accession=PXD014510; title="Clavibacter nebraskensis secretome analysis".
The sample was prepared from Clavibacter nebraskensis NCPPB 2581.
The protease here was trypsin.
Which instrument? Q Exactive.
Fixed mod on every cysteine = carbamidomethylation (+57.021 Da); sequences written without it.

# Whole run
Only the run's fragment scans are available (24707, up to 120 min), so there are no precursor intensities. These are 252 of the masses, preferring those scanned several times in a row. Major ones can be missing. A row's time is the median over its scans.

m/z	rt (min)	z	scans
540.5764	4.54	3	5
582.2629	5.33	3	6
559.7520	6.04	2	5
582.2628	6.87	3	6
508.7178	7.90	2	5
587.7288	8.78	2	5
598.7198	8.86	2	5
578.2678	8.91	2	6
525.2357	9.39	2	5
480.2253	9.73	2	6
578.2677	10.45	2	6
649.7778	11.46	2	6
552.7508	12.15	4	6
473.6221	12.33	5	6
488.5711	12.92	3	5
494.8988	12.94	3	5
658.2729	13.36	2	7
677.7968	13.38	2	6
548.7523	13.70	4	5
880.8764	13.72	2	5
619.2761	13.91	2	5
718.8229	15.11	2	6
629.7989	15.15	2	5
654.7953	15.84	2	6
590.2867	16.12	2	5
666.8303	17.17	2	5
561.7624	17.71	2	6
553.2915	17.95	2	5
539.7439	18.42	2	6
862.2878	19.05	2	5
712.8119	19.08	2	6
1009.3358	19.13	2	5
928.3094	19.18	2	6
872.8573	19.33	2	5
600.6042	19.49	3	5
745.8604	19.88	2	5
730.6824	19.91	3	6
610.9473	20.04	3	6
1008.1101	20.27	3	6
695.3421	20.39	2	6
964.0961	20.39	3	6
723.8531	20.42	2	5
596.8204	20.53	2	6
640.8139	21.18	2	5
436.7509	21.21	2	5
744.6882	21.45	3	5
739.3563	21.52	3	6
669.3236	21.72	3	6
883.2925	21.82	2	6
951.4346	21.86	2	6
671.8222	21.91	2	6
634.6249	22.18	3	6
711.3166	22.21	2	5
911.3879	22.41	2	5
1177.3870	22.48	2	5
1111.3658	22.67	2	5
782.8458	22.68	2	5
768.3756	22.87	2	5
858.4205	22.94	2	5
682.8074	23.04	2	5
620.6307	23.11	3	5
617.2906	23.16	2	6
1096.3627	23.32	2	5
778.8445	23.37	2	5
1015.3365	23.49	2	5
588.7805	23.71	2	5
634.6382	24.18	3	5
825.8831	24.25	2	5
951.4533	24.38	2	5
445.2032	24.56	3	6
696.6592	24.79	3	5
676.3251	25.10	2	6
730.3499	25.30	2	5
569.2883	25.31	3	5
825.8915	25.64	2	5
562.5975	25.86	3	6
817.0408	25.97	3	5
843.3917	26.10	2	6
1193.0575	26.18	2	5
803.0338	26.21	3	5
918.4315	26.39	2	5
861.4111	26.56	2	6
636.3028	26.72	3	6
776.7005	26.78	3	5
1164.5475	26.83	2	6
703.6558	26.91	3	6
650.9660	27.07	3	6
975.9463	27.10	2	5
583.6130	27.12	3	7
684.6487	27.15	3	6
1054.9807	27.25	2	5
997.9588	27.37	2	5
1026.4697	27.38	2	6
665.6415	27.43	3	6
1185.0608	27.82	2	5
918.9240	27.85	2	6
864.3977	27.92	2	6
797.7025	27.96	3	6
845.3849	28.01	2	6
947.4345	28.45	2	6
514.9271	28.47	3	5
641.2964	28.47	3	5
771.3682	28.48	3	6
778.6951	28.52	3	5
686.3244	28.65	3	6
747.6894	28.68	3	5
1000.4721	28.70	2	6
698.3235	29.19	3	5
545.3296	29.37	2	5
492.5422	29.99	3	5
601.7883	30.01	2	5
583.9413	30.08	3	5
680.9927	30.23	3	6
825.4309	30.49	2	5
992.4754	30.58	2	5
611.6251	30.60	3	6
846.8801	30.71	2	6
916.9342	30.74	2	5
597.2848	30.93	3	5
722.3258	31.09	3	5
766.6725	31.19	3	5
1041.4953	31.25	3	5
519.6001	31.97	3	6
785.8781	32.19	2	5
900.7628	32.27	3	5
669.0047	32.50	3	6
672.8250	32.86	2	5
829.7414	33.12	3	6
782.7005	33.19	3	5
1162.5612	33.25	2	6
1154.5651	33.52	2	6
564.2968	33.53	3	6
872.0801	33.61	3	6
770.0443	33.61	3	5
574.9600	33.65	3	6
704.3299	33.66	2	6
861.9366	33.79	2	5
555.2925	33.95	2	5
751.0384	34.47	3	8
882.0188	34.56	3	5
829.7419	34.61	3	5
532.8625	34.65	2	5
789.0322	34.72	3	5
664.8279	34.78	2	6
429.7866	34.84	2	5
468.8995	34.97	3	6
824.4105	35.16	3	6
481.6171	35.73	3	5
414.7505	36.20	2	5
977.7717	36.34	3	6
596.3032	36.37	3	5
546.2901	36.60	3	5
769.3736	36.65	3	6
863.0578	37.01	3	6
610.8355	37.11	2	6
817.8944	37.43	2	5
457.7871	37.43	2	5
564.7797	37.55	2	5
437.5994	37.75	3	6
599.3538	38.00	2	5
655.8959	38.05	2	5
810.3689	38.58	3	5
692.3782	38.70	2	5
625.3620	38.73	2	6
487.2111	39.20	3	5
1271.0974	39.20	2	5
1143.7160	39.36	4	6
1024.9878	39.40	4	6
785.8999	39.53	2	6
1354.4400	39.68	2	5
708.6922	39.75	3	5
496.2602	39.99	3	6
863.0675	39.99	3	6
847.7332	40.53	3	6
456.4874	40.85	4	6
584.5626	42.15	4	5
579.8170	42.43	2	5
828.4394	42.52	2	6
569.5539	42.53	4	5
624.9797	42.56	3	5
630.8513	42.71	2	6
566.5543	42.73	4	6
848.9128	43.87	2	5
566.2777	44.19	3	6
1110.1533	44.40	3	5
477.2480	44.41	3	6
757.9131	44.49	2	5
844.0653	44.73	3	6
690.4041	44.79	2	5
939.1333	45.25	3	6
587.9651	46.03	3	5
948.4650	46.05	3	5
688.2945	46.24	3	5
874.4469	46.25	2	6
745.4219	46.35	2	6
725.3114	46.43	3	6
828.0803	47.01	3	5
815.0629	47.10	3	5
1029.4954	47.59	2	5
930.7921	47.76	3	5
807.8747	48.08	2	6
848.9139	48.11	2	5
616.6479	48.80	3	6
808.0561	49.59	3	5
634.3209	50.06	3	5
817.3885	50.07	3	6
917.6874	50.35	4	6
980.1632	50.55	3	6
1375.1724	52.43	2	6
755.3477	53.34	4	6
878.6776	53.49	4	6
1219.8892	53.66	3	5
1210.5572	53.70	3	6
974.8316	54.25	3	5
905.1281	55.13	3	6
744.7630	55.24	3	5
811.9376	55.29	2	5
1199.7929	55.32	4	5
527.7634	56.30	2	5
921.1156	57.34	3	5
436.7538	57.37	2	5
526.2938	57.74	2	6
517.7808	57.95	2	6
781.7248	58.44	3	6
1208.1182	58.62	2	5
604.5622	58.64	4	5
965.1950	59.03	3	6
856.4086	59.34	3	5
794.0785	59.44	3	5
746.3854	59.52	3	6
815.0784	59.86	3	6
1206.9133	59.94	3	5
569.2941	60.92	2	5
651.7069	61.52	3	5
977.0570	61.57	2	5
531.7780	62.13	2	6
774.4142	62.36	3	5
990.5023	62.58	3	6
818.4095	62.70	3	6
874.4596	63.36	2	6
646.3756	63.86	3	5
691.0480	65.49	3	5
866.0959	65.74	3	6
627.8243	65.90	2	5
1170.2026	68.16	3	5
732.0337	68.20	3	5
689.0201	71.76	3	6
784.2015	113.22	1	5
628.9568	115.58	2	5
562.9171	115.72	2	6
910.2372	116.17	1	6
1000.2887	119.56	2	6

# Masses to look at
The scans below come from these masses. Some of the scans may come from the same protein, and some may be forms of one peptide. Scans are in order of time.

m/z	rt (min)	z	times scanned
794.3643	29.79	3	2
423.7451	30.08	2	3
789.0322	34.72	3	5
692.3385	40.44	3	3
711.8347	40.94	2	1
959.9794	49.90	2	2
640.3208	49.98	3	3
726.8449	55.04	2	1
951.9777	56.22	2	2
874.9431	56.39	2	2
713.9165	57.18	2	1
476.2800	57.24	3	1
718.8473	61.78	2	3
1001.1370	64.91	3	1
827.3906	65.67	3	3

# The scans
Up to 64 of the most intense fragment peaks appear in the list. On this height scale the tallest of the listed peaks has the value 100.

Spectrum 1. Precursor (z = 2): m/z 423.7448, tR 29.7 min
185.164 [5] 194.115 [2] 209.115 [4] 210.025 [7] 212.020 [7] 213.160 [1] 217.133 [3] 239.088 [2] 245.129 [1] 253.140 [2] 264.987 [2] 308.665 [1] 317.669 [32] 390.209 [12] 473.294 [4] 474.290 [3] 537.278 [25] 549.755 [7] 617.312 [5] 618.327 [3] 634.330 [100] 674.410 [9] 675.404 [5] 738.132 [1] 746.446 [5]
Identified fragments:
390.209	y3
537.278	y4
634.330	y5
317.669	y5++
213.160	b2
308.665	y5-H2O++
185.164	a2
217.133	int. PF-CO
245.129	int. PF
Call: LVPFSQR
Reliability: 0.70
Source protein: Conserved secreted protein, NPL/P60 family (CMN_00800, A0AAI8ZH03), if the peptide is right

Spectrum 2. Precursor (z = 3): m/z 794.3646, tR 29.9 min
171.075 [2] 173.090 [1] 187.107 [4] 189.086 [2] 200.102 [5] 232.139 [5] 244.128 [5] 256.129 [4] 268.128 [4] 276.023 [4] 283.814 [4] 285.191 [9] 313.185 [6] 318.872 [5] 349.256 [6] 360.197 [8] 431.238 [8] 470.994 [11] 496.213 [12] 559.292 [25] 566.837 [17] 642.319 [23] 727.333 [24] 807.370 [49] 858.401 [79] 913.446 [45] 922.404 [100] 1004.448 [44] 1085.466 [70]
Identified fragments:
232.139	y2
360.197	y3
431.238	y4
559.292	y5
807.370	y7
922.404	y8
1085.466	y9
200.102	b3
313.185	b4
858.401	y8-CH4SO
285.191	a4
187.107	int. SV
244.128	int. VGS
Call: AAGIDVGSHSVSSQYDTM(ox)QAQGR
Reliability: 0.90
Source protein: Conserved secreted protein, NPL/P60 family (CMN_00800, A0AAI8ZH03)

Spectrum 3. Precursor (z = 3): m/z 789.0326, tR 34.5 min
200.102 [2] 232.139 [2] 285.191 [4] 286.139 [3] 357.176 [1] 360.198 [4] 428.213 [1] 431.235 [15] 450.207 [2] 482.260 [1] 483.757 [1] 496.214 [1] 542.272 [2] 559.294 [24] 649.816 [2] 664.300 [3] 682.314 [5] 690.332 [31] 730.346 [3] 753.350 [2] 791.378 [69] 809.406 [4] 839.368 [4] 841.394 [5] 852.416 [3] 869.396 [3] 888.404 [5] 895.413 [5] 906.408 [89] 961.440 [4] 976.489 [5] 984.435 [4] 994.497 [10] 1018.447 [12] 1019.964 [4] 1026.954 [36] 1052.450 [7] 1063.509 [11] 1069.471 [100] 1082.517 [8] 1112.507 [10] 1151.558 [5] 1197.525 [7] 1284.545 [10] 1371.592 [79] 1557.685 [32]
Compared with scan 2, this peptide measures about 16.00 Da lighter. Shared peaks include scan 2's b3, y2, y3, y4 and y5. Shifted by that mass: scan 2's y7 to 791.378, y8 to 906.408, y9 to 1069.471.
Identified fragments:
232.139	y2
360.198	y3
431.235	y4
559.294	y5
690.332	y6
791.378	y7
906.408	y8
1069.471	y9
1197.525	y10
1284.545	y11
1371.592	y12
1557.685	y14
1026.954	y19++
200.102	b3
428.213	b5
895.413	b10
994.497	b11
730.346	b15++
542.272	y5-NH3
888.404	y8-H2O
1052.450	y9-NH3
839.368	y15-NH3++
1018.447	y19-NH3++
976.489	b11-H2O
1063.509	b12-H2O
286.139	int. GID
357.176	int. AGID
Call: AAGIDVGSHSVSSQYDTMQAQGR
Reliability: 0.99
Source protein: Conserved secreted protein, NPL/P60 family (CMN_00800, A0AAI8ZH03)

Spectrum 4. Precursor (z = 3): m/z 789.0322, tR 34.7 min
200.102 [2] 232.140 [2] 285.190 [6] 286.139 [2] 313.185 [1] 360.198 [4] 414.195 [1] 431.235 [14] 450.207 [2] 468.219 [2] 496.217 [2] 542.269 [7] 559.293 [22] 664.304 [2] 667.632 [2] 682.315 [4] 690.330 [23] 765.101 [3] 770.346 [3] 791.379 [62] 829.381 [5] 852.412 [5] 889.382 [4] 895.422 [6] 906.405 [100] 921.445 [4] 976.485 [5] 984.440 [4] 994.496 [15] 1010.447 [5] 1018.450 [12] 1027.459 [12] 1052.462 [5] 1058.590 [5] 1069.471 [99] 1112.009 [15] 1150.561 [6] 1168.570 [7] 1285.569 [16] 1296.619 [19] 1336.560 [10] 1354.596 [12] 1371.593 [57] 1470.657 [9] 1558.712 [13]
Same precursor as scan 3 and at about the same time. The peaks in common include that scan's y3, y4, y5, y6, y7, y8, y9 and y12.
Identified fragments:
232.140	y2
360.198	y3
431.235	y4
559.293	y5
690.330	y6
791.379	y7
906.405	y8
1069.471	y9
1371.593	y12
1470.657	y13
1112.009	y21++
200.102	b3
313.185	b4
895.422	b10
994.496	b11
1296.619	b14
542.269	y5-NH3
889.382	y8-NH3
770.346	y14-H2O++
1018.450	y19-NH3++
976.485	b11-H2O
829.381	b17-H2O++
285.190	a4
286.139	int. GID
Call: AAGIDVGSHSVSSQYDTMQAQGR
Reliability: 0.99
Source protein: Conserved secreted protein, NPL/P60 family (CMN_00800, A0AAI8ZH03)

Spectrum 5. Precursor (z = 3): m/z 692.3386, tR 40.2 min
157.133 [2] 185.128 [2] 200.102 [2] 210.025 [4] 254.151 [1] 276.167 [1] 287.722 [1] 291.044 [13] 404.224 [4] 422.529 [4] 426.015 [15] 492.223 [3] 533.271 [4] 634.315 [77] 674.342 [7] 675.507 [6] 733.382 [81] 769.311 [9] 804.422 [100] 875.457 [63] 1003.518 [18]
Identified fragments:
276.167	y2
404.224	y3
533.271	y4
634.315	y5
733.382	y6
804.422	y7
875.457	y8
1003.518	y9
185.128	b2
157.133	a2
200.102	int. AQ
Call: ALDDANSAAATAQAAVTEQTR
Reliability: 0.90
Source protein: Conserved secreted protein, NPL/P60 family (CMN_00800, A0AAI8ZH03)

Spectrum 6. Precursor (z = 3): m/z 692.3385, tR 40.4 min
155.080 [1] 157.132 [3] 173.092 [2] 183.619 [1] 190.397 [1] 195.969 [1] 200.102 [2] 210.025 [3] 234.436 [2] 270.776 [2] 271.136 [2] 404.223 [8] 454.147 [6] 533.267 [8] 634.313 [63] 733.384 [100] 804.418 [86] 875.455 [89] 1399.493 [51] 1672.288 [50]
Same precursor as scan 5 and at about the same time. Shared peaks include that scan's y3, y4, y5, y6, y7 and y8.
Identified fragments:
404.223	y3
533.267	y4
634.313	y5
733.384	y6
804.418	y7
875.455	y8
157.132	a2
155.080	int. AT-H2O
173.092	int. AT
200.102	int. AQ
Call: ALDDANSAAATAQAAVTEQTR
Reliability: 0.90
Source protein: Conserved secreted protein, NPL/P60 family (CMN_00800, A0AAI8ZH03)

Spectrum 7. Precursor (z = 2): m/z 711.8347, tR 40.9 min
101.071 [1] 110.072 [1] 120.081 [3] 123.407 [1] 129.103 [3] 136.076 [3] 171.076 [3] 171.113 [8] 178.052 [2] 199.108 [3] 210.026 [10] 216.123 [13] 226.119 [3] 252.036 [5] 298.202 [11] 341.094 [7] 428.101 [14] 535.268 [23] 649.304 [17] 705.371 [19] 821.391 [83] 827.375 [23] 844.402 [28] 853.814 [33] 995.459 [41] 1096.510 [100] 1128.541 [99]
Identified fragments:
821.391	y6
995.459	y8
1096.510	y9
199.108	b2
171.113	a2
226.119	int. PQ
101.071	Q immonium
120.081	F immonium
Call: TPQTSSPFEWSR
Reliability: 0.65
Source protein: Conserved secreted protein (CMN_02726, A0AAI8ZJS3), if the peptide is right

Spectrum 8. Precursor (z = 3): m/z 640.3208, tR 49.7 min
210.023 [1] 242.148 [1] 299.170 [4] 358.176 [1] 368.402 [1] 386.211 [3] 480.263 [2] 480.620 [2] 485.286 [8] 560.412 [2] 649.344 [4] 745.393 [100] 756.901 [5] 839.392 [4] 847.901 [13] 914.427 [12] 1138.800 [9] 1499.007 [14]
Identified fragments:
386.211	y4
485.286	y5
745.393	y7
839.392	y16++
242.148	b2
299.170	b3
914.427	b9
358.176	int. IM(ox)P
Call: IQGLWGGSDIM(ox)PYVGRPG
Reliability: 0.90
Source protein: Conserved secreted protein, NPL/P60 family (CMN_00800, A0AAI8ZH03)

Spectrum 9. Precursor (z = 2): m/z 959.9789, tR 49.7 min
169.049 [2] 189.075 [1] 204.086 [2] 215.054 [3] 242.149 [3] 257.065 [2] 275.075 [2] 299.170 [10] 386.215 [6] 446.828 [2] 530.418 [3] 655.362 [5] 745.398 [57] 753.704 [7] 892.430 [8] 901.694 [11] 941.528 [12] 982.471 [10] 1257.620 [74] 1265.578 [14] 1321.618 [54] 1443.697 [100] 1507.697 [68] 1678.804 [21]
Same neutral mass as scan 8, in a different charge state and at about the same time. The peaks in common include that scan's b2, b3, y4 and y7.
Identified fragments:
386.215	y4
745.398	y7
892.430	y8
1321.618	y13
1507.697	y14
242.149	b2
299.170	b3
655.362	b6
1257.620	y13-CH4SO
1443.697	y14-CH4SO
Call: IQGLWGGSDIM(ox)PYVGRPG
Reliability: 0.90
Source protein: Conserved secreted protein, NPL/P60 family (CMN_00800, A0AAI8ZH03)

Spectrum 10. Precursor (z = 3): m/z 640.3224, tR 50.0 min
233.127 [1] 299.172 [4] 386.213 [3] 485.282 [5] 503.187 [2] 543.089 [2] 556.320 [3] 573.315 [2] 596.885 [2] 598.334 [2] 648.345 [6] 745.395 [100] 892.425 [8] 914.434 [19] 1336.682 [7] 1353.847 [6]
Same neutral mass as scan 9, in a different charge state and at about the same time. Recurring here: scan 9's b3, y4, y7 and y8.
Identified fragments:
386.213	y4
485.282	y5
648.345	y6
745.395	y7
892.425	y8
299.172	b3
598.334	b5
914.434	b9
573.315	int. PYVGR
Call: IQGLWGGSDIM(ox)PYVGRPG
Reliability: 0.90
Source protein: Conserved secreted protein, NPL/P60 family (CMN_00800, A0AAI8ZH03)

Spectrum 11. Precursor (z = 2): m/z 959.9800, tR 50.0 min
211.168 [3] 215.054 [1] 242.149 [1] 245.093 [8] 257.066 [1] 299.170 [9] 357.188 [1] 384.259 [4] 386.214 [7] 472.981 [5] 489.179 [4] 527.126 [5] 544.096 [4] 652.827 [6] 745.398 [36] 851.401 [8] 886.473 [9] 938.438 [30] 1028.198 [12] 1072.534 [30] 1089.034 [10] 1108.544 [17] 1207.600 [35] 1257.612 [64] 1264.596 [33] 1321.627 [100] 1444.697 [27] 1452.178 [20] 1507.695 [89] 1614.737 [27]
Same neutral mass as scan 10, in a different charge state and at about the same time. Shared peaks include scan 10's b3, y4 and y7.
Identified fragments:
386.214	y4
745.398	y7
1264.596	y12
1321.627	y13
1507.695	y14
242.149	b2
299.170	b3
1257.612	y13-CH4SO
1207.600	b12-CH4SO
245.093	int. M(ox)P
Call: IQGLWGGSDIM(ox)PYVGRPG
Reliability: 0.90
Source protein: Conserved secreted protein, NPL/P60 family (CMN_00800, A0AAI8ZH03)

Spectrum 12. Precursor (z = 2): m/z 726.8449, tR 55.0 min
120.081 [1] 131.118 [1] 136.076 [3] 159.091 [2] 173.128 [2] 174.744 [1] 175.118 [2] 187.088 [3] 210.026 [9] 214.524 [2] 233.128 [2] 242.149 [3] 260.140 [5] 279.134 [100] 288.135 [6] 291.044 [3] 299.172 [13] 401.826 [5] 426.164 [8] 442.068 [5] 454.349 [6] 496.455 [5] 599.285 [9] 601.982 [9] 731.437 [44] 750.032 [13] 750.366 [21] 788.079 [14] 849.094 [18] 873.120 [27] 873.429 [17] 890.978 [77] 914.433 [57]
Relative to scan 8, this peptide measures about 466.27 Da lighter. Recurring here: scan 8's b2, b3 and b9. Shifted by that mass: scan 8's y7 to 279.134 (y2 here).
Identified fragments:
279.134	y2
426.164	y3
242.149	b2
299.172	b3
914.433	b9
136.076	Y immonium
159.091	W immonium
Call: IQGLWGGSDIM(ox)PY
Reliability: 0.60
Source protein: Conserved secreted protein, NPL/P60 family (CMN_00800, A0AAI8ZH03), if the peptide is right

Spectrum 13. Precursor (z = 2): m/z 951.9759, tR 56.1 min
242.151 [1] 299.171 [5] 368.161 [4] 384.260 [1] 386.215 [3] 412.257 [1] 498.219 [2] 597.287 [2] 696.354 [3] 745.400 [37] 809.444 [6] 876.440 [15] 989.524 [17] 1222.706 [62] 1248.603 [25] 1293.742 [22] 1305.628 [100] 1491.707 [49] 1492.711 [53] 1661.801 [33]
Against scan 8, the neutral mass is about 16.00 Da lighter. Shared peaks include scan 8's b2, b3, y4 and y7.
Identified fragments:
386.215	y4
745.400	y7
876.440	y8
989.524	y9
1248.603	y12
1305.628	y13
1491.707	y14
1661.801	y16
242.151	b2
299.171	b3
412.257	b4
384.260	a4
1492.711	y14 iso1
Call: IQGLWGGSDIMPYVGRPG
Reliability: 0.99
Source protein: Conserved secreted protein, NPL/P60 family (CMN_00800, A0AAI8ZH03)

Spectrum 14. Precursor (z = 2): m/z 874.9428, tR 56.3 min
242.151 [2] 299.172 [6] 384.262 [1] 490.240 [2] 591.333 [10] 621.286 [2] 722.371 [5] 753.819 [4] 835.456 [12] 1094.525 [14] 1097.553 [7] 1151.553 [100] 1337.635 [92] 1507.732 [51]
Relative to scan 13, this peptide measures about 154.07 Da lighter. Shared peaks include that scan's b2 and b3. Moved by the same mass: scan 13's y7 to 591.333 (y5 here), y8 to 722.371 (y6 here), y9 to 835.456 (y7 here), y12 to 1094.525 (y10 here), y13 to 1151.553 (y11 here).
Identified fragments:
591.333	y5
722.371	y6
835.456	y7
1094.525	y10
1151.553	y11
1337.635	y12
1507.732	y14
242.151	b2
299.172	b3
Call: IQGLWGGSDIMPYVGR
Reliability: 0.99
Source protein: Conserved secreted protein, NPL/P60 family (CMN_00800, A0AAI8ZH03)

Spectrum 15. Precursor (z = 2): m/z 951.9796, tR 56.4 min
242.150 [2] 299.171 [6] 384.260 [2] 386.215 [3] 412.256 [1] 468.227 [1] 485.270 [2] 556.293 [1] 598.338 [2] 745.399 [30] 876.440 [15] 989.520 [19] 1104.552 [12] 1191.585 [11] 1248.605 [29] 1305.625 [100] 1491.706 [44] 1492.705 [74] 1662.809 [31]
Same precursor as scan 13 and at about the same time. The peaks in common include that scan's b4, y4, y7, y8, y9, y12, y13 and y14.
Identified fragments:
386.215	y4
745.399	y7
876.440	y8
989.520	y9
1104.552	y10
1191.585	y11
1248.605	y12
1305.625	y13
1491.706	y14
242.150	b2
299.171	b3
412.256	b4
598.338	b5
384.260	a4
1492.705	y14 iso1
Call: IQGLWGGSDIMPYVGRPG
Reliability: 0.99
Source protein: Conserved secreted protein, NPL/P60 family (CMN_00800, A0AAI8ZH03)

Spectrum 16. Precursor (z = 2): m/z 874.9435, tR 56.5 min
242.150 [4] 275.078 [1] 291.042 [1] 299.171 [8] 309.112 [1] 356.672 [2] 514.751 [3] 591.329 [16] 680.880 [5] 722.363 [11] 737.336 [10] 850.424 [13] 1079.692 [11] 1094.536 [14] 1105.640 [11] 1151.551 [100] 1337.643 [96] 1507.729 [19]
The same precursor as scan 14 and at about the same time. Shared peaks include that scan's b2, b3, y5, y6, y10, y11, y12 and y14.
Identified fragments:
591.329	y5
722.363	y6
1094.536	y10
1151.551	y11
1337.643	y12
1507.729	y14
242.150	b2
299.171	b3
Call: IQGLWGGSDIMPYVGR
Reliability: 0.90
Source protein: Conserved secreted protein, NPL/P60 family (CMN_00800, A0AAI8ZH03)

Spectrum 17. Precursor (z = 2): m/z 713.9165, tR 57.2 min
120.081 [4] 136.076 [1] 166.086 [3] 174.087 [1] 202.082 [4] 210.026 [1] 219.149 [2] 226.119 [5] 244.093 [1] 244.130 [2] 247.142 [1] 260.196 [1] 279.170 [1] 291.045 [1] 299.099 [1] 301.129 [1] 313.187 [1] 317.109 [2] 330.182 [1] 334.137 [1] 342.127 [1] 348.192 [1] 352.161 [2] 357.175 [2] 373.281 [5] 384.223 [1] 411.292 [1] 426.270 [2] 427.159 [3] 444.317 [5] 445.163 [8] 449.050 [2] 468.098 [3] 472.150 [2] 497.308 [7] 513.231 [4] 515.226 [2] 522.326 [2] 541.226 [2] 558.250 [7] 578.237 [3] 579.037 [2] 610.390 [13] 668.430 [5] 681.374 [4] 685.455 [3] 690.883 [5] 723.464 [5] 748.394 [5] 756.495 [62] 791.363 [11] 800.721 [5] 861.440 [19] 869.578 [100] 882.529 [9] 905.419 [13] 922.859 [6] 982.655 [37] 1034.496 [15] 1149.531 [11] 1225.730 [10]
Identified fragments:
260.196	y2
373.281	y3
444.317	y4
685.455	y6
756.495	y7
869.578	y8
982.655	y9
202.082	b2
317.109	b3
445.163	b4
558.250	b5
668.430	y6-NH3
299.099	b3-H2O
427.159	b4-H2O
541.226	b5-NH3
174.087	a2
244.093	int. DQ
313.187	int. IAQ
357.175	int. DQL
384.223	int. AQLA
411.292	int. LALL
426.270	int. QLIA
Call: NSDQLIAQLALLK
Reliability: 0.99
Source protein: Conserved secreted protein, NPL/P60 family (CMN_00800, A0AAI8ZH03)

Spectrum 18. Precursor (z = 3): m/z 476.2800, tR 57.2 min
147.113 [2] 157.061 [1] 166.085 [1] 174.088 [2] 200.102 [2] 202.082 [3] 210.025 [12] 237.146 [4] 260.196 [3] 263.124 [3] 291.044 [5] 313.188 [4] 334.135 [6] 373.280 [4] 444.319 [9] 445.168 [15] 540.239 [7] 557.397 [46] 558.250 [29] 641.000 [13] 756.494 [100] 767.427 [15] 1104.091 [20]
The same neutral mass as scan 17, in a different charge state and at about the same time. The peaks in common include scan 17's b2, b4, b5, y2, y3, y4 and y7.
Identified fragments:
147.113	y1
260.196	y2
373.280	y3
444.319	y4
557.397	y5
756.494	y7
202.082	b2
445.168	b4
558.250	b5
540.239	b5-H2O
174.088	a2
200.102	int. AQ
313.188	int. IAQ
Call: NSDQLIAQLALLK
Reliability: 0.99
Source protein: Conserved secreted protein, NPL/P60 family (CMN_00800, A0AAI8ZH03)

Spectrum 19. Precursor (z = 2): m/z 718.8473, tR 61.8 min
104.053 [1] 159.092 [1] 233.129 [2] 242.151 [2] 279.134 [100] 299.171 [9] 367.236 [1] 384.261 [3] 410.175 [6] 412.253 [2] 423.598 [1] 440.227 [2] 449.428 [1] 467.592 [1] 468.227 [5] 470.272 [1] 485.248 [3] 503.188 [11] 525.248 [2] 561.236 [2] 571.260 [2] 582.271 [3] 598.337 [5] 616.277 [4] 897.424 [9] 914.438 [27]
Relative to scan 14, this peptide measures about 312.19 Da lighter. Recurring here: scan 14's b2 and b3. Shifted by that mass: that scan's y5 to 279.134 (y2 here), y6 to 410.175 (y3 here).
Identified fragments:
279.134	y2
410.175	y3
242.151	b2
299.171	b3
412.253	b4
598.337	b5
914.438	b9
384.261	a4
485.248	int. QGLW
104.053	M immonium
159.092	W immonium
Call: IQGLWGGSDIMPY
Reliability: 0.99
Source protein: Conserved secreted protein, NPL/P60 family (CMN_00800, A0AAI8ZH03)

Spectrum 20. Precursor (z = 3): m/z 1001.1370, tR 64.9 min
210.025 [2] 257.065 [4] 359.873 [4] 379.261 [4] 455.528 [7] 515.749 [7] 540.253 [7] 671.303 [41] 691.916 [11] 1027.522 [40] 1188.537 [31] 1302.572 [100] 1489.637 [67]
Identified fragments:
540.253	y4
671.303	y5
1027.522	y9
1302.572	y11
Call: AQLGESYVLGGAGPNVWDCSGLVMMAYR
Reliability: 0.60
Source protein: Conserved secreted protein, NPL/P60 family (CMN_00800, A0AAI8ZH03), if the peptide is right

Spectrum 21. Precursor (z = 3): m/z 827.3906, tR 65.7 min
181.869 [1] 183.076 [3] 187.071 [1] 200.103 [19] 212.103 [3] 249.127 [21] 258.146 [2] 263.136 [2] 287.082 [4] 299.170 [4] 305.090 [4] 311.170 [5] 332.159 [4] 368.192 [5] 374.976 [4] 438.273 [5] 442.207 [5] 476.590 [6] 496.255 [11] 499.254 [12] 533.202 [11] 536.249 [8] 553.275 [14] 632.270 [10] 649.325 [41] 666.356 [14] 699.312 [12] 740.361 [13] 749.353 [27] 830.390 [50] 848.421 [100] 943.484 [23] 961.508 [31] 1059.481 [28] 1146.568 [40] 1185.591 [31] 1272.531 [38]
Identified fragments:
249.127	y2
200.103	b2
499.254	b5
749.353	b7
848.421	b8
961.508	b9
1146.568	b12
183.076	b2-NH3
943.484	b9-H2O
1185.591	b13-H2O
187.071	int. GE
212.103	int. PN
258.146	int. SGL
311.170	int. PNV
368.192	int. GPNV
Call: AQLGESYVLGGAGPNVWDCSGLVM
Reliability: 0.90
Source protein: Conserved secreted protein, NPL/P60 family (CMN_00800, A0AAI8ZH03)

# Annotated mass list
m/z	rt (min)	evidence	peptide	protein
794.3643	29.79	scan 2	AAGIDVGSHSVSSQYDTM(ox)QAQGR	Conserved secreted protein, NPL/P60 family (A0AAI8ZH03)
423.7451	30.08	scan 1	LVPFSQR (uncertain)	Conserved secreted protein, NPL/P60 family (A0AAI8ZH03), if the peptide is right
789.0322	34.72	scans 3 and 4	AAGIDVGSHSVSSQYDTMQAQGR	Conserved secreted protein, NPL/P60 family (A0AAI8ZH03)
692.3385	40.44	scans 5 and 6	ALDDANSAAATAQAAVTEQTR	Conserved secreted protein, NPL/P60 family (A0AAI8ZH03)
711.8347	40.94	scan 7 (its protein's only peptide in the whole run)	TPQTSSPFEWSR (uncertain)	Conserved secreted protein (A0AAI8ZJS3), if the peptide is right (rests on one peptide)
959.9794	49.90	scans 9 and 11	IQGLWGGSDIM(ox)PYVGRPG	Conserved secreted protein, NPL/P60 family (A0AAI8ZH03)
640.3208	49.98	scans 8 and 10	IQGLWGGSDIM(ox)PYVGRPG	Conserved secreted protein, NPL/P60 family (A0AAI8ZH03)
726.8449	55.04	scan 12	IQGLWGGSDIM(ox)PY (uncertain)	Conserved secreted protein, NPL/P60 family (A0AAI8ZH03), if the peptide is right
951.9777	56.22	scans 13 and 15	IQGLWGGSDIMPYVGRPG	Conserved secreted protein, NPL/P60 family (A0AAI8ZH03)
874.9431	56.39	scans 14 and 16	IQGLWGGSDIMPYVGR	Conserved secreted protein, NPL/P60 family (A0AAI8ZH03)
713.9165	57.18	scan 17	NSDQLIAQLALLK	Conserved secreted protein, NPL/P60 family (A0AAI8ZH03)
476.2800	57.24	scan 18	NSDQLIAQLALLK	Conserved secreted protein, NPL/P60 family (A0AAI8ZH03)
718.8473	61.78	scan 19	IQGLWGGSDIMPY	Conserved secreted protein, NPL/P60 family (A0AAI8ZH03)
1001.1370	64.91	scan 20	AQLGESYVLGGAGPNVWDCSGLVMMAYR (uncertain)	Conserved secreted protein, NPL/P60 family (A0AAI8ZH03), if the peptide is right
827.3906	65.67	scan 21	AQLGESYVLGGAGPNVWDCSGLVM	Conserved secreted protein, NPL/P60 family (A0AAI8ZH03)

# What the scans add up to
- Scans 2, 3, 4, 5, 6, 8, 9, 10, 11, 13, 14, 15, 16, 17, 18, 19 and 21: 7 peptides of Conserved secreted protein, NPL/P60 family (CMN_00800, A0AAI8ZH03). These scans cover residues 201-234, 330-353, 358-380 and 425-442 of its 442 residues. Scans 1, 12 and 20 may belong here too.